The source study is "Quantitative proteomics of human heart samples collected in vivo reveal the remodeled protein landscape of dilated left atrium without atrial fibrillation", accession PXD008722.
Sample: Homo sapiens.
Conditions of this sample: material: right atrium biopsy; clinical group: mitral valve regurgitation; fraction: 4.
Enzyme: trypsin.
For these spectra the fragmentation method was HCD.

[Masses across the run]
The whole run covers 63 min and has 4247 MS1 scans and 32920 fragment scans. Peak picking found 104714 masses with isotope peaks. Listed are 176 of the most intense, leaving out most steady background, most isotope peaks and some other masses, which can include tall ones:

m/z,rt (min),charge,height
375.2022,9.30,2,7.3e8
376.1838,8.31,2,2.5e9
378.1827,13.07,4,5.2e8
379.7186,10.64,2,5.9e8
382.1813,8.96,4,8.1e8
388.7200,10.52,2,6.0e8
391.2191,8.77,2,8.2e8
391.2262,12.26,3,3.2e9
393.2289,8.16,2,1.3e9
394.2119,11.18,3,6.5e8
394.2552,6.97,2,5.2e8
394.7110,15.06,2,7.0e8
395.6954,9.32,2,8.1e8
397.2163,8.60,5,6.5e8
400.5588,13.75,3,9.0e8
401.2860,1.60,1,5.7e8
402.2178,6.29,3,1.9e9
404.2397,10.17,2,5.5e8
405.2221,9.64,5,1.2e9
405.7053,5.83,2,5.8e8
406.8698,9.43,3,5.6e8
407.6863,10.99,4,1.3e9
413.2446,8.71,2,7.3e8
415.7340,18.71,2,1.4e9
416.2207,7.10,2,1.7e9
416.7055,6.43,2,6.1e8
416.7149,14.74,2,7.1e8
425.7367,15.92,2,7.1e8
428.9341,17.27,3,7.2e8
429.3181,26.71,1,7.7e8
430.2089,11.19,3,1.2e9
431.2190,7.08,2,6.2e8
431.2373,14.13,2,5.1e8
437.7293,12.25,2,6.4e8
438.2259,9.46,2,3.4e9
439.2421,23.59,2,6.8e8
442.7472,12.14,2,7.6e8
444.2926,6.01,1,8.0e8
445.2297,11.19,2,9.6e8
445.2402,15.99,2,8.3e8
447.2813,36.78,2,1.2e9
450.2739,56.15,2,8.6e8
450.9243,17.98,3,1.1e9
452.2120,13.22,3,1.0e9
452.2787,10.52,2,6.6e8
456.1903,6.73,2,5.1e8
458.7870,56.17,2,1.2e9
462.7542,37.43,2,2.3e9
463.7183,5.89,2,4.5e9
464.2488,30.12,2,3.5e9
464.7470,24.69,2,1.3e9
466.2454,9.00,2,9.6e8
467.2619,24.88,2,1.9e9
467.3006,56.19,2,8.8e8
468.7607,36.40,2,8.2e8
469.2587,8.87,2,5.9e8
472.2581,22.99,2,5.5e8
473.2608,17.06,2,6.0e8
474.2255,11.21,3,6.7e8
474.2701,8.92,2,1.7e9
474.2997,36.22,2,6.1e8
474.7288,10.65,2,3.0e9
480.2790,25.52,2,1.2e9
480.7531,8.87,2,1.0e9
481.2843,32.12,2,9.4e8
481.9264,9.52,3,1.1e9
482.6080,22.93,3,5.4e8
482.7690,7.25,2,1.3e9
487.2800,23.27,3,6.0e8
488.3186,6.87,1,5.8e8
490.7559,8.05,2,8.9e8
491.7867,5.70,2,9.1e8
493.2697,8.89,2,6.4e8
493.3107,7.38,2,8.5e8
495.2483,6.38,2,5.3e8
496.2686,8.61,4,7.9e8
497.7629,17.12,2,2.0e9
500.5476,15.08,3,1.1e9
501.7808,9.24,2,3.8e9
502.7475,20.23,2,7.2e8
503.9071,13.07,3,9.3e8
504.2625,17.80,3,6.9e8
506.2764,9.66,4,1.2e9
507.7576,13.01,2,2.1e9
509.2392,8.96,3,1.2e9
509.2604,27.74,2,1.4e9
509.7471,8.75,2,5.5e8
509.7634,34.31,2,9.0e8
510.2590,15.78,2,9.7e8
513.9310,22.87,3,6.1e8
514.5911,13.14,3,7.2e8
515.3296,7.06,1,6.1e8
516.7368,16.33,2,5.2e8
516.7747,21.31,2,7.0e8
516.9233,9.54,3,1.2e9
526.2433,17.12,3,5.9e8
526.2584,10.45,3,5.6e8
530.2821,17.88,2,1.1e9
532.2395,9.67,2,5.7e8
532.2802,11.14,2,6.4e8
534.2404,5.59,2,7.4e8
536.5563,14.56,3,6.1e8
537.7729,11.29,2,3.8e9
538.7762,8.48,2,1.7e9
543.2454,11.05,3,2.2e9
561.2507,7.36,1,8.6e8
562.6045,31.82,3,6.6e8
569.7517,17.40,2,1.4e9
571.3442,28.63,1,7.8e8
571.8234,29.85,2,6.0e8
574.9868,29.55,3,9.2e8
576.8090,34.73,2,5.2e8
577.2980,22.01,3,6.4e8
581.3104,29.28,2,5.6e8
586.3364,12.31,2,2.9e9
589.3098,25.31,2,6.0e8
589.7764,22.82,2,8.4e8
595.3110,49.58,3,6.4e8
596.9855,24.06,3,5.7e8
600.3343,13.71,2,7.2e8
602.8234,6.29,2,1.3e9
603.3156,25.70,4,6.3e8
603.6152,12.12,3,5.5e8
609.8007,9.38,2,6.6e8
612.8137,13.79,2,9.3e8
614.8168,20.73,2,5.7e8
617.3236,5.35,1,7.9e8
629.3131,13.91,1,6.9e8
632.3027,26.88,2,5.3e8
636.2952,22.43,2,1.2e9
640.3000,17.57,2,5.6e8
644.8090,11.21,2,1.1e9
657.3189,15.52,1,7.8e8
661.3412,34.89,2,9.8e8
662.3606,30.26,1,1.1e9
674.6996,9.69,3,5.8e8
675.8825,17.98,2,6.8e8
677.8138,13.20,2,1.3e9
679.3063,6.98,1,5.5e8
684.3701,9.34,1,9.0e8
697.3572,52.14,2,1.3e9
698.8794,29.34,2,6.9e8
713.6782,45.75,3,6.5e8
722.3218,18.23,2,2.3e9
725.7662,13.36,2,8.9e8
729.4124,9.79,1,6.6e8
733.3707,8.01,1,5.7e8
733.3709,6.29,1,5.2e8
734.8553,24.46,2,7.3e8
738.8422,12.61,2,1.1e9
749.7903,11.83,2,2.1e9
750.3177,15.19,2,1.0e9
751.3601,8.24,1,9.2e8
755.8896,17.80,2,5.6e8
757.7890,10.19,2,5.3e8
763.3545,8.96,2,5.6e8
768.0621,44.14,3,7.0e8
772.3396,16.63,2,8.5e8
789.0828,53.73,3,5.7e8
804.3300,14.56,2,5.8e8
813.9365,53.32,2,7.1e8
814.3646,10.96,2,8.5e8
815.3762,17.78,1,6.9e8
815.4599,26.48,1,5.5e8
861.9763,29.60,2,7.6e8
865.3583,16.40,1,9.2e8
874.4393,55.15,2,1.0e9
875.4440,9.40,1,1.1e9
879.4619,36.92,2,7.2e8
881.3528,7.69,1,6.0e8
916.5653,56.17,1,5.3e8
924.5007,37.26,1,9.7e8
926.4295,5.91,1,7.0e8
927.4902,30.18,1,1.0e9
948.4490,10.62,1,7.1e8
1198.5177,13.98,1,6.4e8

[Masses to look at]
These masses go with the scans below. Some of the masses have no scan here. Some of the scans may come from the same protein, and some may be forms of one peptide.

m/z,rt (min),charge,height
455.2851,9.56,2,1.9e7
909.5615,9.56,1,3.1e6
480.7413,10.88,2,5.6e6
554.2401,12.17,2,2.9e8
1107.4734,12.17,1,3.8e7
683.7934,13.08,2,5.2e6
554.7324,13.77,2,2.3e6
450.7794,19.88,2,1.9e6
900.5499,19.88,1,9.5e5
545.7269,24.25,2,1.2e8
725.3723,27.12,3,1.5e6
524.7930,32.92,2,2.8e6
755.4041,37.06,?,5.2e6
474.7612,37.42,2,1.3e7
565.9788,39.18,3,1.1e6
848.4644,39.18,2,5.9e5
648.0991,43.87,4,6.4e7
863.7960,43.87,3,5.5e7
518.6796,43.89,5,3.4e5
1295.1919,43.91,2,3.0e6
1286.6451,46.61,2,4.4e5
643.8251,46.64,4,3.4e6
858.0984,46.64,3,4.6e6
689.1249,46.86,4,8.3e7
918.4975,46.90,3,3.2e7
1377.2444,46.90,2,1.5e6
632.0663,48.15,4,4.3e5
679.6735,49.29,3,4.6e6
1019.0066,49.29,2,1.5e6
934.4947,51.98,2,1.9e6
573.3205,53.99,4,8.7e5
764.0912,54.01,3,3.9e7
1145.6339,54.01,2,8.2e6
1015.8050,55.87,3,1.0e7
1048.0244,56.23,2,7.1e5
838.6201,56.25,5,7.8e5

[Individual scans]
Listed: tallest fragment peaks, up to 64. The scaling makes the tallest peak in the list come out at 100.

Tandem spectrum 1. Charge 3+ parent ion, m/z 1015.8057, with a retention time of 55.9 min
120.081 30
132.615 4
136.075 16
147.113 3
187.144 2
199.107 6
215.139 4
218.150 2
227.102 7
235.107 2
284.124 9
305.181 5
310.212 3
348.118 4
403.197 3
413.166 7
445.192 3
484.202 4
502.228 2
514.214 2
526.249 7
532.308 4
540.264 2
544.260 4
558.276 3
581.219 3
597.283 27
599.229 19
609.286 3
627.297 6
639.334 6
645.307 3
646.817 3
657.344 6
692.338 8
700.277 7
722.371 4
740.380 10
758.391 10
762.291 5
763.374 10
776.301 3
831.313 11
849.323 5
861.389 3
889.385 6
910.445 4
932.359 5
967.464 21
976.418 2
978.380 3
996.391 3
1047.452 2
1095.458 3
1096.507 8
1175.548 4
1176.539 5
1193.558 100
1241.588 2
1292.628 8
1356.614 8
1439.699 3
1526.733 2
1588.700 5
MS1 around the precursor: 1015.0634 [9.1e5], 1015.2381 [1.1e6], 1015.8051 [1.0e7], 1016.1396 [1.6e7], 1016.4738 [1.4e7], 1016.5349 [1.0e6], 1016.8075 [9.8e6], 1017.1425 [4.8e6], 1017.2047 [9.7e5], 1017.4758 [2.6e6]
Call: LTIDDVTPADEADYSFVPEGFAC(cam)NLSAK
Confidence: confident, 99%
Source protein: Myosin-binding protein C, cardiac-type (MYBPC3, Q14896)
Peaks accounted for: 1193.558 is y11, 120.081 is Imm-F, 597.283 is y11^2, 967.464 is y9, 599.229 is PADEAD internal, 136.075 is Imm-Y, 740.380 is b7-H2O, 758.391 is b7, 763.374 is y7, 284.124 is PAD internal, 692.338 is y6, 1096.507 is y10, 1356.614 is b13, 1292.628 is y12, 413.166 is PADE internal, 227.102 is PE internal, 657.344 is b6, 199.107 is TP internal, 639.334 is b6-H2O, 305.181 is y3, 1176.539 is y11-NH3, 1588.700 is b15-H2O, 215.139 is b2, 484.202 is PADEA internal, 1175.548 is y11-H2O, 910.445 is y8, 532.308 is y5, 558.276 is b5, 445.192 is TIDD internal, 646.817 is y12^2, 1439.699 is y13, 147.113 is y1, 310.212 is b3-H2O, 218.150 is y2, 540.264 is b5-H2O, 502.228 is PEGFA internal, 1241.588 is b12, 187.144 is a2, 235.107 is SF internal, 1526.733 is y14

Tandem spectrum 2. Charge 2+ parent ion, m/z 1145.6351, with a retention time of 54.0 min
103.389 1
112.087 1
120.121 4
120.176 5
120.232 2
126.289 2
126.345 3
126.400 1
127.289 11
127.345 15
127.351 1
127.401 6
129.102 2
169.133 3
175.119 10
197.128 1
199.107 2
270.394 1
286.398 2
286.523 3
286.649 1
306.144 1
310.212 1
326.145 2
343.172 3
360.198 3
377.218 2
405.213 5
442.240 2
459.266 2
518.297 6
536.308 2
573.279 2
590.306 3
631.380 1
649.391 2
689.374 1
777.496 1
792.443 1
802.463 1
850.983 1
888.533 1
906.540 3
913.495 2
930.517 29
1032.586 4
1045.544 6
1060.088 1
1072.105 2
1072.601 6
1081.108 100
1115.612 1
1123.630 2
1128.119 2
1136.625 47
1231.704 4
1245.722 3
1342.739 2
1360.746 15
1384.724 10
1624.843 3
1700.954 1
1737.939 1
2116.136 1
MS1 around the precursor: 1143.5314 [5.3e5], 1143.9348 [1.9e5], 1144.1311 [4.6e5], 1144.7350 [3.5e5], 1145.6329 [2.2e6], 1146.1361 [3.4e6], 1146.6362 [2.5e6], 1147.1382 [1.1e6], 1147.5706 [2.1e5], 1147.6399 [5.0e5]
Call: EPPVLITRPLEDQLVMVGQR
Confidence: confident, 99%
Source protein: Myosin-binding protein C, cardiac-type (MYBPC3, Q14896)
Peaks accounted for: 1081.108 is y19^2, 1136.625 is precursor-H2O^2, 930.517 is y8, 1360.746 is b12, 1384.724 is y12, 175.119 is y1, 1045.544 is y9, 518.297 is b5-H2O, 1072.601 is y19-NH3^2, 405.213 is b4-H2O, 1032.586 is y18^2, 169.133 is PV-CO internal, 906.540 is b8, 1245.722 is b11, 360.198 is y3, 343.172 is y3-NH3, 590.306 is y5, 1624.843 is y14-NH3, 536.308 is b5, 199.107 is a2, 573.279 is y5-NH3, 459.266 is y4, 1072.105 is y19-H2O^2, 1342.739 is b12-H2O, 442.240 is y4-NH3, 649.391 is b6, 913.495 is y8-NH3, 792.443 is b14-H2O^2, 1737.939 is y15-NH3, 306.144 is b3-H2O, 850.983 is b15^2, 197.128 is PV internal, 631.380 is b6-H2O, 2116.136 is b19, 888.533 is b8-H2O, 1700.954 is b15, 310.212 is PVL internal, 802.463 is y7, 689.374 is y6, 112.087 is Imm-R-NH3

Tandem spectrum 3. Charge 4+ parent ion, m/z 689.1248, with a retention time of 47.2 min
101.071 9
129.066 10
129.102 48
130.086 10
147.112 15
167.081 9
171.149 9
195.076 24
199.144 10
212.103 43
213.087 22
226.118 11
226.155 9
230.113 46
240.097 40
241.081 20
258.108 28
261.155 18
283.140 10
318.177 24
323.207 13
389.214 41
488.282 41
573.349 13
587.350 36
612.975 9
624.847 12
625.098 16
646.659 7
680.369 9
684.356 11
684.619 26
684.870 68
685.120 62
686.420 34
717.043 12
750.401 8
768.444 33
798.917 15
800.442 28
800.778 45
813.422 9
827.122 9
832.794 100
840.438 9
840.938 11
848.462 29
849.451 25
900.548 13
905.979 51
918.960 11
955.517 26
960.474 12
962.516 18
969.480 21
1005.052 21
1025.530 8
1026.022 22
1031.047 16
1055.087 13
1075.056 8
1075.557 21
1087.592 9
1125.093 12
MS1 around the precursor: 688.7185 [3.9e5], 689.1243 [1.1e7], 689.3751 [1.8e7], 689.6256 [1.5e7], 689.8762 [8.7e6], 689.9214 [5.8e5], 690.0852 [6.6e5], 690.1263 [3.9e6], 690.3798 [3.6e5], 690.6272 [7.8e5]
Call: QEPPKIHLDC(cam)PGRIPDTIVVVAGNK
Confidence: confident, 99%
Source protein: Myosin-binding protein C, cardiac-type (MYBPC3, Q14896)
Peaks accounted for: 832.794 is y23^3, 684.870 is precursor-NH3^4, 685.120 is precursor-NH3^4 isotope, 905.979 is y17^2, 129.102 is y1-H2O, 230.113 is a2, 800.778 is y22^3 isotope, 488.282 is y5, 389.214 is y4, 240.097 is b2-H2O, 587.350 is y6, 686.420 is y7, 768.444 is y15^2, 848.462 is y16^2, 258.108 is b2, 800.442 is y22^3, 684.619 is precursor-H2O^4, 318.177 is y3, 1026.022 is b18-NH3^2, 213.087 is PD internal, 1075.557 is b19-NH3^2, 969.480 is b17-NH3^2, 241.081 is b2-NH3, 962.516 is y18^2, 261.155 is y2, 625.098 is y23^4 isotope, 1031.047 is y19^2, 147.112 is y1, 323.207 is PPK internal, 900.548 is y9, 573.349 is PPKIH internal, 1125.093 is b20-NH3^2, 624.847 is y23^4, 918.960 is b16-NH3^2, 129.066 is AG internal, 199.144 is VV internal, 130.086 is y1-NH3, 1087.592 is y20^2, 171.149 is VV-CO internal, 813.422 is b7-NH3, 226.155 is PK internal, 101.071 is a1, 1075.056 is b19-H2O^2, 1025.530 is b18-H2O^2

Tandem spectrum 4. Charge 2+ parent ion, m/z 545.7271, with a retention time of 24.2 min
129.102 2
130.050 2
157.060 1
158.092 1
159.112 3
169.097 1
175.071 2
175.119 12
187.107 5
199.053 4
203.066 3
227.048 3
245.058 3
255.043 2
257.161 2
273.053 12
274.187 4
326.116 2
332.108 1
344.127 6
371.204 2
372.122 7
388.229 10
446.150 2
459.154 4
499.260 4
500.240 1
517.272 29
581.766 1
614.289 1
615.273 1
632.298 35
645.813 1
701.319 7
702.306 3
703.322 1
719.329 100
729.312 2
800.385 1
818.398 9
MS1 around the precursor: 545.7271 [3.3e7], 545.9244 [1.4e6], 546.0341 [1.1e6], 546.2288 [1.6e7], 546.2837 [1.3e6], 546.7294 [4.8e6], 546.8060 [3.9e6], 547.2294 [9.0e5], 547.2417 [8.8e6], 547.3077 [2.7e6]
Call: C(pyrocam)EVSDENVR
Confidence: leaning, 75%
Source protein: Myosin-binding protein C, cardiac-type (MYBPC3, Q14896), if the peptide is right
Peaks accounted for: 719.329 is y6, 632.298 is y5, 517.272 is y4, 175.119 is y1, 273.053 is b2, 388.229 is y3, 818.398 is y7, 372.122 is b3, 701.319 is y6-H2O, 344.127 is a3, 187.107 is VS internal, 274.187 is y2, 499.260 is y4-H2O, 459.154 is b4, 702.306 is y6-NH3, 245.058 is a2, 159.112 is VS-CO internal, 203.066 is SD internal, 371.204 is y3-NH3, 175.071 is SD-CO internal, 446.150 is SDEN internal, 257.161 is y2-NH3, 255.043 is b2-H2O, 615.273 is y5-NH3, 800.385 is y7-H2O, 500.240 is y4-NH3, 614.289 is y5-H2O, 158.092 is y1-NH3, 332.108 is SDE internal, 169.097 is VS-H2O internal

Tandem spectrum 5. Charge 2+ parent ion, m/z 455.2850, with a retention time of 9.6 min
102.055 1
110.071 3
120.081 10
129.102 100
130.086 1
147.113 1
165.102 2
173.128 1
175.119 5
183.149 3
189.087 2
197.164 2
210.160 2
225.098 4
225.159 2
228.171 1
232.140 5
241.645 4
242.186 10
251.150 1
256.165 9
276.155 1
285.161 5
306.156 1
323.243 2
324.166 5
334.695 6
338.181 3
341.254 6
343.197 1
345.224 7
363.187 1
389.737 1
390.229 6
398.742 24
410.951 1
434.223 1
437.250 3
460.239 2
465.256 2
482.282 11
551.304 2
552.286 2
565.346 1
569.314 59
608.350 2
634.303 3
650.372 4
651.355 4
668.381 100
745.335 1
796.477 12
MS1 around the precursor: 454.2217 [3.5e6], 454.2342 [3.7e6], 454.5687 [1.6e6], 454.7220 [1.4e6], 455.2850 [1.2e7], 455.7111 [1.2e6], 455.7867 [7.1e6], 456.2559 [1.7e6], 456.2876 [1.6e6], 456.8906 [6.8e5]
Call: IKVSHIGR
Confidence: confident, 99%
Source protein: Myosin-binding protein C, cardiac-type (MYBPC3, Q14896)
Peaks accounted for: 668.381 is y6, 569.314 is y5, 398.742 is y7^2, 796.477 is y7, 482.282 is y4, 242.186 is b2, 345.224 is y3, 341.254 is b3, 334.695 is y6^2, 390.229 is y7-NH3^2, 324.166 is VSH internal, 175.119 is y1, 285.161 is y5^2, 232.140 is y2, 650.372 is y6-H2O, 241.645 is y4^2, 225.098 is SH internal, 651.355 is y6-NH3, 110.071 is Imm-H, 437.250 is VSHI internal, 338.181 is SHI internal, 323.243 is b3-H2O, 551.304 is y5-H2O, 225.159 is b2-NH3, 552.286 is y5-NH3, 465.256 is y4-NH3, 251.150 is HI internal, 389.737 is y7-H2O^2, 306.156 is VSH-H2O internal, 276.155 is y5-H2O^2, 228.171 is KV internal, 565.346 is b5

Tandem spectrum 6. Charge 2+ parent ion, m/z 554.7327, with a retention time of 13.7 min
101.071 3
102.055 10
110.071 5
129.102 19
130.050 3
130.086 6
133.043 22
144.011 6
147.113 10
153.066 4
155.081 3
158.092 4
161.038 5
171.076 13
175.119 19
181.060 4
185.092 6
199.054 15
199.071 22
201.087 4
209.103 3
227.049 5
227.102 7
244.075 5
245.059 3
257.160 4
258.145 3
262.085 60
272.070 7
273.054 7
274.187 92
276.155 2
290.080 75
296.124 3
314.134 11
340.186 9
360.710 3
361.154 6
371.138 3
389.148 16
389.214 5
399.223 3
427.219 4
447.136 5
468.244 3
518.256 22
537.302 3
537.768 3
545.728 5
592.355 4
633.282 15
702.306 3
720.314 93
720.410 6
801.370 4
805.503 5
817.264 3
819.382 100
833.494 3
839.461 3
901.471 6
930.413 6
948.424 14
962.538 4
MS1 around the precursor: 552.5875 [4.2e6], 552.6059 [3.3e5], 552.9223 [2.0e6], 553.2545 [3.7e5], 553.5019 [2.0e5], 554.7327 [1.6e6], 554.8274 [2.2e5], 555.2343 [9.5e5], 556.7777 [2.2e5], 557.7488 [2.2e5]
Call: C(cam)EVSDEN(deam)VR
Confidence: confident, 99%
Source protein: Myosin-binding protein C, cardiac-type (MYBPC3, Q14896)
Peaks accounted for: 819.382 is y7, 720.314 is y6, 274.187 is y2, 290.080 is b2, 262.085 is a2, 518.256 is y4, 133.043 is a1, 175.119 is y1, 389.148 is b3, 633.282 is y5, 948.424 is y8, 102.055 is Imm-E, 272.070 is b2-H2O, 361.154 is a3, 930.413 is y8-H2O, 389.214 is y3, 447.136 is SDEN(deam) internal, 545.728 is precursor-H2O^2, 257.160 is y2-NH3, 801.370 is y7-H2O, 158.092 is y1-NH3, 817.264 is b7-H2O, 371.138 is b3-H2O, 702.306 is y6-H2O

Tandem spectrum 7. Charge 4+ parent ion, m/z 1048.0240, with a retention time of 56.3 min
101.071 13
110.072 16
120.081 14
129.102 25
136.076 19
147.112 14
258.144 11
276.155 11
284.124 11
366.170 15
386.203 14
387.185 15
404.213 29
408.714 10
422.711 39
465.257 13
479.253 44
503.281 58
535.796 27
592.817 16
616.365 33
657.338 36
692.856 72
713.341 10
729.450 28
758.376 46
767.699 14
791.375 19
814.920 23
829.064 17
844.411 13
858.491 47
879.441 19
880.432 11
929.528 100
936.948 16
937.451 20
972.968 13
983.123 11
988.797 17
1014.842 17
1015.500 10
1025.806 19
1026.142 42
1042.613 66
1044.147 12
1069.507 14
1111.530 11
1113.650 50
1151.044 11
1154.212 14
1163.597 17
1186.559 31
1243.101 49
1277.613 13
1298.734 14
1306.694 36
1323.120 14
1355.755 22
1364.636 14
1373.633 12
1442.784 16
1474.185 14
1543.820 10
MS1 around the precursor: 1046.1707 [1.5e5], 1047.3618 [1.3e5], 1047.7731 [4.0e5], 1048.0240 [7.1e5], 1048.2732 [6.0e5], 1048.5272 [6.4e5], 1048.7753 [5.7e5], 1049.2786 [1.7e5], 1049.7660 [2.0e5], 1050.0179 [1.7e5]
Call: DGQRHHLIINEAMLEDAGHYALC(cam)TSGGQALAELIVQEK selected as M+1
Confidence: confident, 99%
Source protein: Myosin-binding protein C, cardiac-type (MYBPC3, Q14896)
Peaks accounted for: 929.528 is y8, 692.856 is b12^2, 1042.613 is y9, 503.281 is y4, 1113.650 is y10, 1243.101 is b22^2, 858.491 is y7, 758.376 is b13^2, 479.253 is b8^2, 1026.142 is b28^3 isotope, 422.711 is b7^2, 657.338 is b11^2, 616.365 is y5, 1186.559 is b21^2, 404.213 is y3, 729.450 is y6, 535.796 is b9^2, 129.102 is y1-H2O, 814.920 is b14^2, 1355.755 is y13, 937.451 is b16^2 isotope, 791.375 is b21^3, 879.441 is b15^2, 1025.806 is b28^3, 136.076 is Imm-Y, 829.064 is b22^3, 592.817 is b10^2, 110.072 is Imm-H, 1442.784 is y14, 936.948 is b16^2, 366.170 is b6^2, 387.185 is y3-NH3, 767.699 is b20^3, 386.203 is y3-H2O, 1298.734 is y12, 1323.120 is b23^2, 1474.185 is b27^2, 1364.636 is b24-H2O^2, 1069.507 is b19^2, 147.112 is y1, 101.071 is Imm-Q, 844.411 is b7, 1373.633 is b24^2, 258.144 is y2-H2O, 1151.044 is b20^2, 983.123 is b27^3, 276.155 is y2, 1543.820 is y15, 713.341 is b19^3

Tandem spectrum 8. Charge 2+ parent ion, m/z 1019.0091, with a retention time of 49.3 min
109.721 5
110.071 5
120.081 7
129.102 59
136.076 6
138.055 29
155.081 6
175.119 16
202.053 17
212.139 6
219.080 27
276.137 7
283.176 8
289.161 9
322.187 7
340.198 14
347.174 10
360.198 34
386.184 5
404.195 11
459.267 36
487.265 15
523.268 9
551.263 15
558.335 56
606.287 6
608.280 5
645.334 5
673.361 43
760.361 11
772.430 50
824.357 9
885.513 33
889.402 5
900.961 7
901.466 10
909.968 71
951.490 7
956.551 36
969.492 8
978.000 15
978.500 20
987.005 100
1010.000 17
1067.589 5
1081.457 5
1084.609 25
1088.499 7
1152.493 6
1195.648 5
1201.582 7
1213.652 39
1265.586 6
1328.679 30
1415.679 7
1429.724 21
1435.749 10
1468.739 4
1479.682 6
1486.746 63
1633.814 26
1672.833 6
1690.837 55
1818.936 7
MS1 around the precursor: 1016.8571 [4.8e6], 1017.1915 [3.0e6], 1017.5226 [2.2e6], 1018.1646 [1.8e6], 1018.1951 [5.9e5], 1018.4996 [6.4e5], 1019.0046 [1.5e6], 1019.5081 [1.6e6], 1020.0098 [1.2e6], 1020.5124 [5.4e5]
Call: AM(ox)KGFGTDEQAIVDVVANR
Confidence: confident, 99%
Source protein: Annexin A7 (ANXA7, P20073)
Peaks accounted for: 987.005 is precursor-CH4SO^2, 909.968 is y17^2, 1486.746 is y14, 558.335 is y5, 1690.837 is y16, 772.430 is y7, 673.361 is y6, 1213.652 is y11, 956.551 is y9, 459.267 is y4, 360.198 is y3, 885.513 is y8, 1328.679 is y12, 219.080 is b2, 1633.814 is y15, 1084.609 is y10, 1429.724 is y13, 1010.000 is precursor-H2O^2, 175.119 is y1, 487.265 is b5-CH4SO, 551.263 is b5, 340.198 is b4-CH4SO, 404.195 is b4, 760.361 is b8-CH4SO, 347.174 is b3, 901.466 is y17-H2O^2 isotope, 289.161 is y2, 523.268 is a5, 824.357 is b8, 283.176 is b3-CH4SO, 276.137 is M(ox)K internal, 900.961 is y17-H2O^2, 1415.679 is b14-CH4SO, 1201.582 is b12-CH4SO, 120.081 is Imm-F, 1818.936 is y17, 1088.499 is b11-CH4SO, 1265.586 is b12, 1479.682 is b14, 1672.833 is y16-H2O, 1152.493 is b11, 155.081 is b2-CH4SO, 889.402 is b9-CH4SO, 386.184 is b4-H2O, 1081.457 is b10, 645.334 is b7-CH4SO, 608.280 is b6, 1195.648 is y11-H2O, 1067.589 is y10-NH3, 1468.739 is y14-H2O

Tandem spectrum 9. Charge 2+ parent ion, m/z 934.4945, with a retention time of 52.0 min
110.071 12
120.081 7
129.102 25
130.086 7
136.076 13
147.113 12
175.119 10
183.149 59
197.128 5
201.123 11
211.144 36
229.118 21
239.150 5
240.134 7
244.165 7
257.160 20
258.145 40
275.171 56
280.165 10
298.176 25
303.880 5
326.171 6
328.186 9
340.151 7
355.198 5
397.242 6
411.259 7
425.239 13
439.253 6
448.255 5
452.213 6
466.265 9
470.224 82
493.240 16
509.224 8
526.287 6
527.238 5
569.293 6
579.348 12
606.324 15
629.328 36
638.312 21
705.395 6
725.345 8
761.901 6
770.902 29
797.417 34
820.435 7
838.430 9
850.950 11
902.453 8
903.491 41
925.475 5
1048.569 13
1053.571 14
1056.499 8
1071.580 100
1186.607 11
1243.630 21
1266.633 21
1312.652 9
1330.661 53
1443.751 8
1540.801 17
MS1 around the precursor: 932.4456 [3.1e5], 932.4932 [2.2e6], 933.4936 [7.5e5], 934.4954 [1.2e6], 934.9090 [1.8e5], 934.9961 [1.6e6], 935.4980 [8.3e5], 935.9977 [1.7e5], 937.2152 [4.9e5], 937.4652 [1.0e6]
Call: LDVPISGDPAPTVIW(diox)QK
Confidence: fairly confident, 90%
Source protein: Myosin-binding protein C, cardiac-type (MYBPC3, Q14896)
Peaks accounted for: 1071.580 is y9, 470.224 is PISGD internal, 183.149 is PI-CO internal, 275.171 is y2, 1330.661 is y12, 903.491 is y7, 258.145 is y2-NH3, 629.328 is PTVIW(diox) internal, 211.144 is PI internal, 770.902 is y14^2, 129.102 is y1-H2O, 298.176 is PIS internal, 229.118 is b2, 1243.630 is y11, 257.160 is y2-H2O, 1540.801 is y14, 493.240 is y3, 606.324 is y4, 1053.571 is y9-H2O, 425.239 is b4, 579.348 is PAPTVI internal, 147.113 is y1, 201.123 is a2, 1186.607 is y10, 280.165 is PIS-H2O internal, 1312.652 is y12-H2O, 328.186 is b3, 466.265 is PAPTV internal, 1443.751 is y13, 820.435 is y15^2, 411.259 is PTVI internal, 130.086 is y1-NH3, 705.395 is y5, 761.901 is y14-H2O^2, 397.242 is a4, 355.198 is PISG internal, 197.128 is VP internal

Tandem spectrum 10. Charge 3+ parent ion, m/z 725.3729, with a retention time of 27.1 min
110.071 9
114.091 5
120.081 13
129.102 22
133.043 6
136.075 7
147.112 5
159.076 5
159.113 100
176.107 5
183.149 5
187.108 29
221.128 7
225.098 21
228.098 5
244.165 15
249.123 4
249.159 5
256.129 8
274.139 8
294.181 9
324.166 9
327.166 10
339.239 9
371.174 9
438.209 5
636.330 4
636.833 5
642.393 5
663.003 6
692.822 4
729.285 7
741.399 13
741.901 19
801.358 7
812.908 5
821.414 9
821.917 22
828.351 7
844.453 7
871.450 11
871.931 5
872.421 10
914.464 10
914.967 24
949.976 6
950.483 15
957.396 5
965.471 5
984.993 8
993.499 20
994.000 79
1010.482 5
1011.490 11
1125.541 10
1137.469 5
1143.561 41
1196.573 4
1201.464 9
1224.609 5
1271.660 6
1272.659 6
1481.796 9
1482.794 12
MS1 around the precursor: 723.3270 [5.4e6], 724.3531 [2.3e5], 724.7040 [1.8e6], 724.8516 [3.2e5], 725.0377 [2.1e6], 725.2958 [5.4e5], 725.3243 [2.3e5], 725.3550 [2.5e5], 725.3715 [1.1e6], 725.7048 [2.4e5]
Call: SVSASVC(cam)PIKPSDSDRIEPK selected as M+2
Confidence: confident, 99%
Source protein: Regulatory solute carrier protein family 1 member 1 (RSC1A1, Q92681)
Peaks accounted for: 159.113 is a2, 994.000 is y18^2 isotope, 1143.561 is y10, 187.108 is b2, 914.967 is y16^2 isotope, 821.917 is y14^2 isotope, 129.102 is y1-H2O, 993.499 is y18^2, 741.901 is y13^2 isotope, 950.483 is y17^2 isotope, 244.165 is y2, 741.399 is y13^2, 1482.794 is y13 isotope, 327.166 is b4-H2O, 1125.541 is y10-H2O, 914.464 is y16^2, 1481.796 is y13, 821.414 is y14^2, 339.239 is PIK internal, 371.174 is C(cam)PI internal, 984.993 is y18-NH3^2, 256.129 is b3-H2O, 274.139 is b3, 844.453 is y7, 133.043 is Imm-C(cam), 1272.659 is y11 isotope, 949.976 is y17^2, 1271.660 is y11, 147.112 is y1, 159.076 is SA internal, 642.393 is y5, 636.833 is y11^2 isotope, 812.908 is y14-NH3^2, 636.330 is y11^2

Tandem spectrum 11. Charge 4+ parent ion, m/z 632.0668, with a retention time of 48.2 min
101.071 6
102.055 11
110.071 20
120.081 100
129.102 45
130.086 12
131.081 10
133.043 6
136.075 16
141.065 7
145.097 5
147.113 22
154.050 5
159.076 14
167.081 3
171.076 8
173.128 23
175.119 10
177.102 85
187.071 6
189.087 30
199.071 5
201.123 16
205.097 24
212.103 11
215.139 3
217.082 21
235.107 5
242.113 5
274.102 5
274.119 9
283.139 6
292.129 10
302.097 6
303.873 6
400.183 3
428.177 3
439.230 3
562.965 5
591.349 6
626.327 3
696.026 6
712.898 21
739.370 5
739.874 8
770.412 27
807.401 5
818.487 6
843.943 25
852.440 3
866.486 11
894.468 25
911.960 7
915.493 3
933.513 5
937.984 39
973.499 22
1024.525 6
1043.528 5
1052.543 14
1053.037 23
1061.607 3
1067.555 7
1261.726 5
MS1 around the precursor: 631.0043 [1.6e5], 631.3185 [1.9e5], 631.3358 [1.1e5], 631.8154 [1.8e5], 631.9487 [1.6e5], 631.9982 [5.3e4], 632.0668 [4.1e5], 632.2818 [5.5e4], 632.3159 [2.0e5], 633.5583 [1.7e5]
Call: GFSEGTASTFDYSLKDRAPFTVK selected as M+1
Confidence: confident, 99%
Source protein: Intermembrane lipid transfer protein VPS13C (VPS13C, Q709C8)
Peaks accounted for: 120.081 is Imm-F, 177.102 is a2, 129.102 is y1-H2O, 937.984 is y16^2, 189.087 is ST internal, 770.412 is y13^2, 843.943 is y14^2, 894.468 is y15^2, 205.097 is b2, 1053.037 is y19^2 isotope, 173.128 is SL-CO internal, 973.499 is y17^2, 147.113 is y1, 217.082 is SE internal, 712.898 is y12^2, 136.075 is Imm-Y, 201.123 is SL internal, 1052.543 is y19^2, 159.076 is GT internal, 130.086 is y1-NH3, 102.055 is Imm-E, 131.081 is GT-CO internal, 292.129 is b3, 274.119 is b3-H2O, 171.076 is ST-H2O internal, 141.065 is GT-H2O internal, 591.349 is y5, 187.071 is EG internal, 818.487 is y7, 562.965 is y14^3, 1043.528 is y19-H2O^2, 199.071 is SE-H2O internal, 274.102 is SEG internal, 1261.726 is y11, 933.513 is y8, 235.107 is FS internal, 1061.607 is y9

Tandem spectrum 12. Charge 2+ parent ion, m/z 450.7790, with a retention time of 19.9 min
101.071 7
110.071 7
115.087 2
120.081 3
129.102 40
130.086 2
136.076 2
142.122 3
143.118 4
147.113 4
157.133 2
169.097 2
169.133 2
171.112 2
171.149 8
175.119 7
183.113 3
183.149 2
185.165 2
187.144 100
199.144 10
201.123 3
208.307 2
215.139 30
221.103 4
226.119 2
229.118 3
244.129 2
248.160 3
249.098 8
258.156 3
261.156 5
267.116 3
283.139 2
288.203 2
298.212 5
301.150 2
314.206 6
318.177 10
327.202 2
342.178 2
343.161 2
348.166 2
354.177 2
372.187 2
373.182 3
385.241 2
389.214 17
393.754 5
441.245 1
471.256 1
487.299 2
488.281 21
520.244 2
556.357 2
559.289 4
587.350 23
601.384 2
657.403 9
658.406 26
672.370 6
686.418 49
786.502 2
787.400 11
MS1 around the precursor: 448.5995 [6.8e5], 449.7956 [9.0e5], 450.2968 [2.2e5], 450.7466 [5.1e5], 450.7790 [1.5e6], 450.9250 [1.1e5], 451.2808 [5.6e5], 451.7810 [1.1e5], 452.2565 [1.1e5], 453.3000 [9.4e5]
Relative to scan 3, the neutral mass is about 1852.93 Da lighter. Recurring here: scan 3's y1, y2, y3, y4, y5, y6 and y7.
Call: TIVVVAGNK
Confidence: confident, 99%
Source protein: Myosin-binding protein C, cardiac-type (MYBPC3, Q14896)
Peaks accounted for: 187.144 is a2, 686.418 is y7, 129.102 is y1-H2O, 215.139 is b2, 587.350 is y6, 488.281 is y5, 389.214 is y4, 318.177 is y3, 199.144 is VV internal, 171.149 is VV-CO internal, 314.206 is b3, 298.212 is VVV internal, 261.156 is y2, 143.118 is VA-CO internal, 147.113 is y1, 372.187 is y4-NH3, 327.202 is VVAG internal, 244.129 is y2-NH3, 130.086 is y1-NH3, 171.112 is VA internal, 301.150 is y3-NH3, 342.178 is VAGN internal, 471.256 is y5-NH3

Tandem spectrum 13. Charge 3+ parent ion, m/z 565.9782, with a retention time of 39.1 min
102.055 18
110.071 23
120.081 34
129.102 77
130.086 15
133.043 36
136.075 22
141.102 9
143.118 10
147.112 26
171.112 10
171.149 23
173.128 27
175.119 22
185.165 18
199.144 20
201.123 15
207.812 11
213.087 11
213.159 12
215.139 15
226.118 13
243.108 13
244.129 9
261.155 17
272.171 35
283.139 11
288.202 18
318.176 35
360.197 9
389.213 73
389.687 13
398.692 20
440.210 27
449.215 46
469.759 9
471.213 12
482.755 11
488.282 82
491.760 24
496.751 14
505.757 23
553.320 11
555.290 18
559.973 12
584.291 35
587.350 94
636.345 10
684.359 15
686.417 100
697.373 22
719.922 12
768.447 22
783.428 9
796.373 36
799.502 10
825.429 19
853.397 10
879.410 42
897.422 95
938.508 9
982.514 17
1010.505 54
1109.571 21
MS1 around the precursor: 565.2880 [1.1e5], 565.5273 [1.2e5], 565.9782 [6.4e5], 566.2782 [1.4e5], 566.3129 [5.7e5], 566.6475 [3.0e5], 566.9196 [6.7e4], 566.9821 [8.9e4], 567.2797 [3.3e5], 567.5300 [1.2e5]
Against scan 12, the neutral mass is about 795.37 Da heavier. The peaks in common include scan 12's y1, y2, y3, y4, y5, y6 and y7. Moved by the same mass: that scan's b2 to 1010.505 (b9 here), b3 to 1109.571 (b10 here).
Call: C(cam)PGRIPDTIVVVAGNK
Confidence: confident, 99%
Source protein: Myosin-binding protein C, cardiac-type (MYBPC3, Q14896)
Peaks accounted for: 686.417 is y7, 897.422 is b8, 587.350 is y6, 488.282 is y5, 129.102 is y1-H2O, 389.213 is y4, 1010.505 is b9, 449.215 is b8^2, 879.410 is b8-H2O, 133.043 is a1, 796.373 is b7, 318.176 is y3, 584.291 is b5, 440.210 is b8-H2O^2, 147.112 is y1, 505.757 is b9^2, 171.149 is VV-CO internal, 768.447 is y15^2, 1109.571 is b10, 398.692 is b7^2, 199.144 is VV internal, 185.165 is IV-CO internal, 555.290 is b10^2, 261.155 is y2, 982.514 is a9, 130.086 is y1-NH3, 215.139 is TI internal, 496.751 is b9-H2O^2, 243.108 is AGN internal, 389.687 is b7-H2O^2, 213.159 is IV internal, 719.922 is y14^2, 471.213 is b4, 559.973 is precursor-H2O^3, 213.087 is PD internal, 799.502 is y8, 636.345 is PGRIPD internal, 171.112 is VA internal, 143.118 is VA-CO internal, 244.129 is y2-NH3

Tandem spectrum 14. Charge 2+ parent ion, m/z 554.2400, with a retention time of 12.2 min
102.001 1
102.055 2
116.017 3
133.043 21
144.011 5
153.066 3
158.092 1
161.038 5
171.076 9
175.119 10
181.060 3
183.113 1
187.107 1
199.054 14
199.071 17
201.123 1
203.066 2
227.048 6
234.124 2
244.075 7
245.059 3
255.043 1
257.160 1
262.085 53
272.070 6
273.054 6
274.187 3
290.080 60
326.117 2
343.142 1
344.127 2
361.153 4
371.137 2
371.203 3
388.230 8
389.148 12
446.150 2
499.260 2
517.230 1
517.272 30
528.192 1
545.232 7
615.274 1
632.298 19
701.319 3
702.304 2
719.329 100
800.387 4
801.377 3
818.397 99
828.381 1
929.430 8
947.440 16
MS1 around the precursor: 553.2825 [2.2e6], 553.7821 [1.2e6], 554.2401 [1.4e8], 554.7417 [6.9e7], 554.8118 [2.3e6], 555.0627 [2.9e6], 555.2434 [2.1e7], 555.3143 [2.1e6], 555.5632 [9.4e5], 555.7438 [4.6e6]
Compared with scan 6, this peptide measures about 0.99 Da lighter. Recurring here: scan 6's b2, b3, y1 and y2. Moved by the same mass: that scan's y3 to 388.230, y4 to 517.272, y5 to 632.298, y6 to 719.329, y7 to 818.397.
Call: C(cam)EVSDENVR
Confidence: confident, 99%
Source protein: Myosin-binding protein C, cardiac-type (MYBPC3, Q14896)
Peaks accounted for: 719.329 is y6, 818.397 is y7, 290.080 is b2, 262.085 is a2, 517.272 is y4, 133.043 is a1, 632.298 is y5, 947.440 is y8, 389.148 is b3, 175.119 is y1, 388.230 is y3, 929.430 is y8-H2O, 545.232 is precursor-H2O^2, 272.070 is b2-H2O, 800.387 is y7-H2O, 361.153 is a3, 701.319 is y6-H2O, 274.187 is y2, 371.203 is y3-NH3, 801.377 is y7-NH3, 499.260 is y4-H2O, 446.150 is SDEN internal, 702.304 is y6-NH3, 371.137 is b3-H2O, 203.066 is SD internal, 102.055 is Imm-E, 257.160 is y2-NH3, 187.107 is VS internal, 615.274 is y5-NH3, 158.092 is y1-NH3

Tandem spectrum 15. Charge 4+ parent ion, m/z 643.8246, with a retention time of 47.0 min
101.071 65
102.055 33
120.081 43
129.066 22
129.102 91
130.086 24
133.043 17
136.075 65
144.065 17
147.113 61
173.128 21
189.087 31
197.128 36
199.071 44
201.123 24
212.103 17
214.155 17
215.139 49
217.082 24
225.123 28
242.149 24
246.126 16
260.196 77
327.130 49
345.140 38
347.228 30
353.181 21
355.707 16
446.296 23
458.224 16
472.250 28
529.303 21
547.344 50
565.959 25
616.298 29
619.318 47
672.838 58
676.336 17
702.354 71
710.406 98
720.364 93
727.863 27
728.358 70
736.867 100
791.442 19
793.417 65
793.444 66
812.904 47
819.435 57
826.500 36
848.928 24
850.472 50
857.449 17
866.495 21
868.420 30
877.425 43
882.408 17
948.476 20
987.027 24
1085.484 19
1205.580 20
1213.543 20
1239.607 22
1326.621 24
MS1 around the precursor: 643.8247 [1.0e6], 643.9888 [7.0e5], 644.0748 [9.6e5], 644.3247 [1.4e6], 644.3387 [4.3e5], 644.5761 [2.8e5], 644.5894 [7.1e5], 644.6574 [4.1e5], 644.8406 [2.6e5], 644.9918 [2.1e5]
Call: DRSIFTVEGAEKEDEGVYTVTVK
Confidence: confident, 99%
Source protein: Myosin-binding protein C, cardiac-type (MYBPC3, Q14896)
Peaks accounted for: 710.406 is y6, 720.364 is b6, 129.102 is y1-H2O, 702.354 is b6-H2O, 101.071 is GA-CO internal, 136.075 is Imm-Y, 147.113 is y1, 819.435 is b7, 547.344 is y5, 215.139 is y4-NH3^2, 812.904 is y15^2, 619.318 is b5, 877.425 is y16^2, 120.081 is Imm-F, 102.055 is Imm-E, 347.228 is y3, 868.420 is y16-H2O^2, 472.250 is b4, 130.086 is y1-NH3, 201.123 is SI internal, 446.296 is y4, 1239.607 is y11, 129.066 is GA internal, 173.128 is SI-CO internal, 866.495 is y8, 1205.580 is b11, 948.476 is b8, 791.442 is a7, 882.408 is b16^2, 355.707 is y6^2, 458.224 is AEKE internal

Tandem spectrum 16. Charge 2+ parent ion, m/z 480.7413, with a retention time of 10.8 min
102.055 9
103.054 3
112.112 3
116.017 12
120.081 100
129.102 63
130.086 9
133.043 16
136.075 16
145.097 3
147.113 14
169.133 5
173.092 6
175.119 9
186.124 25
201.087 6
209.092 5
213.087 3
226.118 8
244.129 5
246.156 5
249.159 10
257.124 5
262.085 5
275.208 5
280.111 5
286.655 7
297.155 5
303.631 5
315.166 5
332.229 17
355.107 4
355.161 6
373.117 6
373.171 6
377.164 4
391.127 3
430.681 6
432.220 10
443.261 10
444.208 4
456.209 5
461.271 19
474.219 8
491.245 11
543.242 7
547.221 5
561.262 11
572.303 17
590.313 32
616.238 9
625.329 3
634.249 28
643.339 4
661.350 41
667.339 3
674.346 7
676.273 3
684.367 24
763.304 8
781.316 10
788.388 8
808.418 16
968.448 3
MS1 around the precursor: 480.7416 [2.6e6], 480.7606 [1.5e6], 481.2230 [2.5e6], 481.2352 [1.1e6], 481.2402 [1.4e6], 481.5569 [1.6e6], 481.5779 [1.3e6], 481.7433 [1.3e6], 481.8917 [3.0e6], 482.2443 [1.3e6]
Call: ATNLQ(deam)GEAR
Confidence: fairly confident, 90%
Source protein: Myosin-binding protein C, cardiac-type (MYBPC3, Q14896)
Peaks accounted for: 561.262 is y5, 432.220 is y4, 102.055 is Imm-E, 175.119 is y1, 788.388 is y7, 674.346 is y6, 173.092 is b2, 246.156 is y2, 145.097 is a2

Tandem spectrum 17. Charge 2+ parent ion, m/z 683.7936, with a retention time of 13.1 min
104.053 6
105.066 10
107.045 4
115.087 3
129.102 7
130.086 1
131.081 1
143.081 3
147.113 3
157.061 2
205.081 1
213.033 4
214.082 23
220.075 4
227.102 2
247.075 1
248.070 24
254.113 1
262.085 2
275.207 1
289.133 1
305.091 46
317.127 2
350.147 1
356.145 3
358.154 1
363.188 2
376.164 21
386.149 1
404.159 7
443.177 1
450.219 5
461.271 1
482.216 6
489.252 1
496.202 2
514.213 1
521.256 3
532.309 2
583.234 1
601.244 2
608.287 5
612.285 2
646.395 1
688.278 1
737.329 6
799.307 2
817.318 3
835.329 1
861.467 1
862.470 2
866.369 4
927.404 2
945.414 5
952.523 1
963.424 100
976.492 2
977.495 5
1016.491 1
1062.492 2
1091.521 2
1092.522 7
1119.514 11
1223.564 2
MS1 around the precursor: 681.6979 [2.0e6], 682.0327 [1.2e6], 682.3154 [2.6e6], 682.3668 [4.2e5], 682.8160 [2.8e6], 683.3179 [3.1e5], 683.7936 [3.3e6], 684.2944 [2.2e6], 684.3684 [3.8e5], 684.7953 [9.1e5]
Call: SC(cam)GVPEESASSEK
Confidence: confident, 99%
Source protein: DDB1- and CUL4-associated factor 6 (DCAF6, Q58WW2)
Peaks accounted for: 963.424 is y9, 305.091 is b3, 248.070 is b2, 376.164 is a4, 1119.514 is y11, 129.102 is y1-H2O, 404.159 is b4, 482.216 is y9^2, 737.329 is y7, 608.287 is y6, 945.414 is y9-H2O, 450.219 is y4, 866.369 is y8, 220.075 is a2, 356.145 is PEE internal, 521.256 is y5, 147.113 is y1, 601.244 is PEESAS internal, 1062.492 is y10, 227.102 is PE internal, 317.127 is C(cam)GV internal, 363.188 is y3, 443.177 is PEES internal, 514.213 is PEESA internal, 130.086 is y1-NH3, 386.149 is b4-H2O

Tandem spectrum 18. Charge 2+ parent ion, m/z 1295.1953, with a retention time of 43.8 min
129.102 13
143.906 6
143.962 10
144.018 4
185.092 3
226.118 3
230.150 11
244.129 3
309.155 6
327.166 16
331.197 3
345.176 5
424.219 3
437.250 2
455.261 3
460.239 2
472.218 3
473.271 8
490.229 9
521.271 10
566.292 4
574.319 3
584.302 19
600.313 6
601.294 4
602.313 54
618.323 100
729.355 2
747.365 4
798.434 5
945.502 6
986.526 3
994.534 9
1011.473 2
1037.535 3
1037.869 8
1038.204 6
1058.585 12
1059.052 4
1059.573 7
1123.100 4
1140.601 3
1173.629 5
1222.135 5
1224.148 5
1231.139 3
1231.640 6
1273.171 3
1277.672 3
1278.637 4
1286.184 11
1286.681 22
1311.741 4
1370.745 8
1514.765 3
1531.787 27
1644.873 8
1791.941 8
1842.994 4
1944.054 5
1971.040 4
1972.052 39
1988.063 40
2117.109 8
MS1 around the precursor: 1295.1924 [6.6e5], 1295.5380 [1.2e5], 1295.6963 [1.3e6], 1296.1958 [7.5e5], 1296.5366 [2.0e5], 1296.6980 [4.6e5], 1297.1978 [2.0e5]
Call: AATTKEPVFIPRPGITYEPPNYK
Confidence: confident, 99%
Source protein: Myosin-binding protein C, cardiac-type (MYBPC3, Q14896)
Peaks accounted for: 618.323 is y5, 602.313 is b6, 1988.063 is y17, 1972.052 is b18, 1531.787 is y13, 1286.681 is precursor-NH3^2, 584.302 is b6-H2O, 327.166 is b4-H2O, 129.102 is y1-H2O, 1058.585 is b10, 1286.184 is precursor-H2O^2, 230.150 is TK internal, 521.271 is y4, 994.534 is y17^2, 1644.873 is y14, 473.271 is b5, 2117.109 is y18, 1791.941 is y15, 945.502 is b9, 309.155 is PPN internal, 1222.135 is b22^2, 1944.054 is a18, 798.434 is b8, 345.176 is b4, 1173.629 is y20^2, 1224.148 is y21^2, 1278.637 is y11, 1123.100 is y19^2, 1842.994 is b17, 601.294 is y5-NH3, 1311.741 is b12, 1059.052 is y18^2, 747.365 is y6, 1971.040 is y17-NH3, 244.129 is b3, 1140.601 is b21^2, 574.319 is a6, 1514.765 is y13-NH3, 472.218 is PPNY internal, 331.197 is TTK internal, 455.261 is b5-H2O, 226.118 is b3-H2O, 424.219 is y3, 986.526 is b18^2, 729.355 is y6-H2O, 460.239 is TTKE internal, 1011.473 is y8

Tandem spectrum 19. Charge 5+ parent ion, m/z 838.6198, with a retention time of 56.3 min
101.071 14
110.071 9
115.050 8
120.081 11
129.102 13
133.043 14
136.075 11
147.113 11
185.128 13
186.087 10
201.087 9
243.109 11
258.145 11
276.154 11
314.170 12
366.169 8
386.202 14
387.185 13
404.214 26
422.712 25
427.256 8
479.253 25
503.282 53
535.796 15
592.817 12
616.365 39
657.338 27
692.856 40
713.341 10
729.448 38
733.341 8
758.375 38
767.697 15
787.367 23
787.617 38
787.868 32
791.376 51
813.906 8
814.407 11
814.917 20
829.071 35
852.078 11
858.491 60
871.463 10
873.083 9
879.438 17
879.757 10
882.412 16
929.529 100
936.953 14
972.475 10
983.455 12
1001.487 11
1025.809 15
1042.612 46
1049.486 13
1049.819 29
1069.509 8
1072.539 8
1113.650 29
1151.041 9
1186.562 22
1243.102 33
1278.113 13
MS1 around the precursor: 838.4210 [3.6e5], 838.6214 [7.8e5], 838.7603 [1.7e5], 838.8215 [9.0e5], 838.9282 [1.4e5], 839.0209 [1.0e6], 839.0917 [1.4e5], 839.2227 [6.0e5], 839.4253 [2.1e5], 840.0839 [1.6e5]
Call: DGQRHHLIINEAMLEDAGHYALC(cam)TSGGQALAELIVQEK selected as M+1
Confidence: confident, 99%
Source protein: Myosin-binding protein C, cardiac-type (MYBPC3, Q14896)
Peaks accounted for: 929.529 is y8, 858.491 is y7, 503.282 is y4, 791.376 is b21^3, 1042.612 is y9, 692.856 is b12^2, 616.365 is y5, 729.448 is y6, 758.375 is b13^2, 829.071 is b22^3, 1243.102 is b22^2, 1113.650 is y10, 1049.819 is b29^3 isotope, 657.338 is b11^2, 404.214 is y3, 422.712 is b7^2, 479.253 is b8^2, 1186.562 is b21^2, 814.917 is b14^2, 879.438 is b15^2, 882.412 is b23^3, 767.697 is b20^3, 535.796 is b9^2, 1025.809 is b28^3, 386.202 is y3-H2O, 133.043 is Imm-C(cam), 936.953 is b16^2, 101.071 is Imm-Q, 185.128 is AL internal, 1049.486 is b29^3, 129.102 is y1-H2O, 387.185 is y3-NH3, 592.817 is b10^2, 314.170 is LAE internal, 276.154 is y2, 243.109 is GGQ internal, 136.075 is Imm-Y, 147.113 is y1, 258.145 is y2-H2O, 713.341 is b19^3, 186.087 is GQ internal, 972.475 is b17^2, 110.071 is Imm-H, 201.087 is EA internal, 1151.041 is b20^2, 115.050 is GG internal, 427.256 is LAEL internal, 1069.509 is b19^2, 366.169 is b6^2

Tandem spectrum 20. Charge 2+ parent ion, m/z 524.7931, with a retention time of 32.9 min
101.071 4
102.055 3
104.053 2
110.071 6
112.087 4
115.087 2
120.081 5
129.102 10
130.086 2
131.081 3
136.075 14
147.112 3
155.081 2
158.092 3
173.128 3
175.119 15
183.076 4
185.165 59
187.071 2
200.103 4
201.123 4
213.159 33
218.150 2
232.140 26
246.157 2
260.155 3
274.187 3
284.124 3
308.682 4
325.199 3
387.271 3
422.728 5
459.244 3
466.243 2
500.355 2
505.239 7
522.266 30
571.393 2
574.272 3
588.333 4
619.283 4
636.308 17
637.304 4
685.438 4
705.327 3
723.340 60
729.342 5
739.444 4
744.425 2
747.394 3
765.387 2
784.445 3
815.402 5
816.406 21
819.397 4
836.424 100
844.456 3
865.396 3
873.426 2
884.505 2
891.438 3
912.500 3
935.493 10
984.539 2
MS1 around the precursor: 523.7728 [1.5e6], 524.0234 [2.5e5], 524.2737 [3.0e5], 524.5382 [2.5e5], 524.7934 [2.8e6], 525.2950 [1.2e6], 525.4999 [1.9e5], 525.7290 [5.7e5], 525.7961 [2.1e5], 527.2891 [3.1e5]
Call: LVISNPYSR
Confidence: confident, 99%
Source protein: DDB1- and CUL4-associated factor 6 (DCAF6, Q58WW2)
Peaks accounted for: 836.424 is y7, 723.340 is y6, 185.165 is a2, 213.159 is b2, 522.266 is y4, 636.308 is y5, 175.119 is y1, 136.075 is Imm-Y, 935.493 is y8, 505.239 is y4-NH3, 201.123 is IS internal, 112.087 is Imm-R-NH3, 619.283 is y5-NH3, 819.397 is y7-NH3, 173.128 is IS-CO internal, 158.092 is y1-NH3, 705.327 is y6-H2O, 459.244 is y8-H2O^2

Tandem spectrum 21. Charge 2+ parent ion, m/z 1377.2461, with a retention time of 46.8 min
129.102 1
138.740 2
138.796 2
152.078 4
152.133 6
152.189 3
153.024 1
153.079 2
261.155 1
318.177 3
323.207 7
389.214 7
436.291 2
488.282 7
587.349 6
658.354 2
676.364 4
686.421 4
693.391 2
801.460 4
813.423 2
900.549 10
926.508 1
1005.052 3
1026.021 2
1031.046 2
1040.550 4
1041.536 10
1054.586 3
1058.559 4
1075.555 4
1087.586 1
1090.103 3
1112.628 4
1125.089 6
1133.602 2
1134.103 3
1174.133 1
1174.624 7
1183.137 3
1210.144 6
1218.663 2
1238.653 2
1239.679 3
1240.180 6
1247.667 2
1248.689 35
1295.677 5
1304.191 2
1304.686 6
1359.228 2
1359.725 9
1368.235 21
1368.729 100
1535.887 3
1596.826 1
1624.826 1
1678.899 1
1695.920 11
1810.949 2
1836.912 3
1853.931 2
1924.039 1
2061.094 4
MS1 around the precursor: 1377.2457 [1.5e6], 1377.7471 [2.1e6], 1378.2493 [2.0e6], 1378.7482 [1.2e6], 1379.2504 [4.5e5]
Same neutral mass as scan 3, at another charge and at about the same time. The peaks in common include that scan's y3, y4, y5, y6, y7, y9, y19^2 and y20^2.
Call: QEPPKIHLDC(cam)PGRIPDTIVVVAGNK
Confidence: confident, 99%
Source protein: Myosin-binding protein C, cardiac-type (MYBPC3, Q14896)
Peaks accounted for: 1368.729 is precursor-NH3^2, 1248.689 is y23^2, 1368.235 is precursor-H2O^2, 1695.920 is y16, 1041.536 is b9-NH3, 900.549 is y9, 488.282 is y5, 323.207 is PPK internal, 1174.624 is b21-NH3^2, 389.214 is y4, 1304.686 is y24-NH3^2, 1125.089 is b20-NH3^2, 1240.180 is y23-NH3^2, 587.349 is y6, 1210.144 is b22-NH3^2, 1295.677 is b24-NH3^2, 1112.628 is y11, 686.421 is y7, 1075.555 is b19-NH3^2, 1058.559 is b9, 676.364 is b6-NH3, 1040.550 is b9-H2O, 2061.094 is y19, 1535.887 is y15, 318.177 is y3, 1239.679 is y23-H2O^2, 1183.137 is b21^2, 1134.103 is b20^2 isotope, 1836.912 is b16-NH3, 1304.191 is b24^2, 1810.949 is y17, 693.391 is b6, 813.423 is b7-NH3, 1853.931 is b16, 1238.653 is b23-NH3^2, 1218.663 is b22^2, 436.291 is PPKI internal, 1031.046 is y19^2, 1133.602 is b20^2, 1026.021 is b18-NH3^2, 926.508 is b8-NH3, 129.102 is y1-H2O, 1087.586 is y20^2, 1174.133 is b21-H2O^2, 1924.039 is y18, 1624.826 is b14-NH3, 261.155 is y2, 1678.899 is y16-NH3

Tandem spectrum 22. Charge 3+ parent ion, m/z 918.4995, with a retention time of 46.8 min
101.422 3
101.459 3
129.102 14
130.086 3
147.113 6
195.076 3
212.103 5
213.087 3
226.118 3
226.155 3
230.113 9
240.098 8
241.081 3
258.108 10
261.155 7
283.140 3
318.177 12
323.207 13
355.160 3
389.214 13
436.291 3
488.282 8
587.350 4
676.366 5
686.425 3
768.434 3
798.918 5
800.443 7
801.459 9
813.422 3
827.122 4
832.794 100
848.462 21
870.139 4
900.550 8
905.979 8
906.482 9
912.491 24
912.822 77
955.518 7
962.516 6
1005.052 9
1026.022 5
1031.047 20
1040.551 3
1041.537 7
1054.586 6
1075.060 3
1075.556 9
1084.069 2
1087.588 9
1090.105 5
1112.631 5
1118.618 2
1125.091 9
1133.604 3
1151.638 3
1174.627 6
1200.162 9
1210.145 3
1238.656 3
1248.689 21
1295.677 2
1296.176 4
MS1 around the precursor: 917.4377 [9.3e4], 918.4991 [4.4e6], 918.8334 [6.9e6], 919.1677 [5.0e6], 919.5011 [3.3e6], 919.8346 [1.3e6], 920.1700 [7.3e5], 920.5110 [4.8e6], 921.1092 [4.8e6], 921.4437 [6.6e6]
The same neutral mass as scan 21, in a different charge state and at about the same time. The peaks in common include scan 21's y5, y6, y7, y9, y11, y19^2, y20^2 and y23^2.
Call: QEPPKIHLDC(cam)PGRIPDTIVVVAGNK
Confidence: confident, 99%
Source protein: Myosin-binding protein C, cardiac-type (MYBPC3, Q14896)
Peaks accounted for: 832.794 is y23^3, 912.822 is precursor-NH3^3, 912.491 is precursor-H2O^3, 848.462 is y16^2, 1248.689 is y23^2, 1031.047 is y19^2, 129.102 is y1-H2O, 389.214 is y4, 323.207 is PPK internal, 318.177 is y3, 258.108 is b2, 1125.091 is b20-NH3^2, 906.482 is y17^2 isotope, 1087.588 is y20^2, 1200.162 is y22^2, 1075.556 is b19-NH3^2, 230.113 is a2, 240.098 is b2-H2O, 900.550 is y9, 488.282 is y5, 905.979 is y17^2, 261.155 is y2, 800.443 is y22^3, 1041.537 is b9-NH3, 962.516 is y18^2, 1174.627 is b21-NH3^2, 147.113 is y1, 676.366 is b6-NH3, 1112.631 is y11, 1026.022 is b18-NH3^2, 587.350 is y6, 1296.176 is b24-NH3^2 isotope, 355.160 is b3, 686.425 is y7, 1151.638 is y21^2, 226.155 is PK internal, 1040.551 is b9-H2O, 1210.145 is b22-NH3^2, 436.291 is PPKI internal, 1238.656 is b23-NH3^2, 213.087 is PD internal, 241.081 is b2-NH3, 813.422 is b7-NH3, 130.086 is y1-NH3, 1075.060 is b19-H2O^2, 1133.604 is b20^2, 1084.069 is b19^2, 1295.677 is b24-NH3^2

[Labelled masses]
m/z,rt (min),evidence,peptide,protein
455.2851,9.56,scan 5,IKVSHIGR,MYBPC3
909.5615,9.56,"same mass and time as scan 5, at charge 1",IKVSHIGR,MYBPC3
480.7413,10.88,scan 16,ATNLQ(deam)GEAR,MYBPC3
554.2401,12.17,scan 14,C(cam)EVSDENVR,MYBPC3
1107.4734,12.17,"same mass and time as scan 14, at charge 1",C(cam)EVSDENVR,MYBPC3
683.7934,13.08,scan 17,SC(cam)GVPEESASSEK,DCAF6
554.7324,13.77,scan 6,C(cam)EVSDEN(deam)VR,MYBPC3
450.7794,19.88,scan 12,TIVVVAGNK,MYBPC3
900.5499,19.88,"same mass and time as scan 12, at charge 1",TIVVVAGNK,MYBPC3
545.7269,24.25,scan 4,C(pyrocam)EVSDENVR (uncertain),"MYBPC3, if the peptide is right"
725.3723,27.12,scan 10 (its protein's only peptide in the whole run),SVSASVC(cam)PIKPSDSDRIEPK selected as M+2,RSC1A1 (rests on one peptide)
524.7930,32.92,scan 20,LVISNPYSR,DCAF6
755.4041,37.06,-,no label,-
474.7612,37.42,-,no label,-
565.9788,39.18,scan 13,C(cam)PGRIPDTIVVVAGNK,MYBPC3
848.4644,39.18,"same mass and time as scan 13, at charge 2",C(cam)PGRIPDTIVVVAGNK,MYBPC3
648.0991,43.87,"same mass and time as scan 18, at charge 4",AATTKEPVFIPRPGITYEPPNYK,MYBPC3
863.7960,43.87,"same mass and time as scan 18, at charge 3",AATTKEPVFIPRPGITYEPPNYK,MYBPC3
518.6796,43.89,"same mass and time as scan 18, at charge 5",AATTKEPVFIPRPGITYEPPNYK,MYBPC3
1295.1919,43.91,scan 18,AATTKEPVFIPRPGITYEPPNYK,MYBPC3
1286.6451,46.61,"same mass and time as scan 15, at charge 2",DRSIFTVEGAEKEDEGVYTVTVK,MYBPC3
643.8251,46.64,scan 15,DRSIFTVEGAEKEDEGVYTVTVK,MYBPC3
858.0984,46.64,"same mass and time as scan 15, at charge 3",DRSIFTVEGAEKEDEGVYTVTVK,MYBPC3
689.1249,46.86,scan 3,QEPPKIHLDC(cam)PGRIPDTIVVVAGNK,MYBPC3
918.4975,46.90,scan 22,QEPPKIHLDC(cam)PGRIPDTIVVVAGNK,MYBPC3
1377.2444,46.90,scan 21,QEPPKIHLDC(cam)PGRIPDTIVVVAGNK,MYBPC3
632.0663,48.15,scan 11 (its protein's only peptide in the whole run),GFSEGTASTFDYSLKDRAPFTVK selected as M+1,VPS13C (rests on one peptide)
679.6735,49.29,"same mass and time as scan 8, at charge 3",AM(ox)KGFGTDEQAIVDVVANR,ANXA7
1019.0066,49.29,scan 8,AM(ox)KGFGTDEQAIVDVVANR,ANXA7
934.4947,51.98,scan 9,LDVPISGDPAPTVIW(diox)QK,MYBPC3
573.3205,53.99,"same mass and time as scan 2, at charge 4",EPPVLITRPLEDQLVMVGQR,MYBPC3
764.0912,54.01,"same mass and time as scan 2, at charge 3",EPPVLITRPLEDQLVMVGQR,MYBPC3
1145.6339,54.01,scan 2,EPPVLITRPLEDQLVMVGQR,MYBPC3
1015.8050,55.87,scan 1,LTIDDVTPADEADYSFVPEGFAC(cam)NLSAK,MYBPC3
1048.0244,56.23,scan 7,DGQRHHLIINEAMLEDAGHYALC(cam)TSGGQALAELIVQEK selected as M+1,MYBPC3
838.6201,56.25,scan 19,DGQRHHLIINEAMLEDAGHYALC(cam)TSGGQALAELIVQEK selected as M+1,MYBPC3

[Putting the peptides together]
- Scans 1, 2, 3, 5, 6, 7, 9, 12, 13, 14, 15, 16, 18, 19, 21 and 22: 12 peptides of Myosin-binding protein C, cardiac-type (MYBPC3, Q14896). These scans cover residues 451-470, 506-543, 566-574, 590-597, 601-628, 642-666, 669-685, 732-754, 1151-1173 and 1255-1263 of its 1274 residues. Scan 4 may belong here too.
- Scans 17 and 20: 2 peptides of DDB1- and CUL4-associated factor 6 (DCAF6, Q58WW2). These scans cover residues 75-83 and 592-604 of its 860 residues.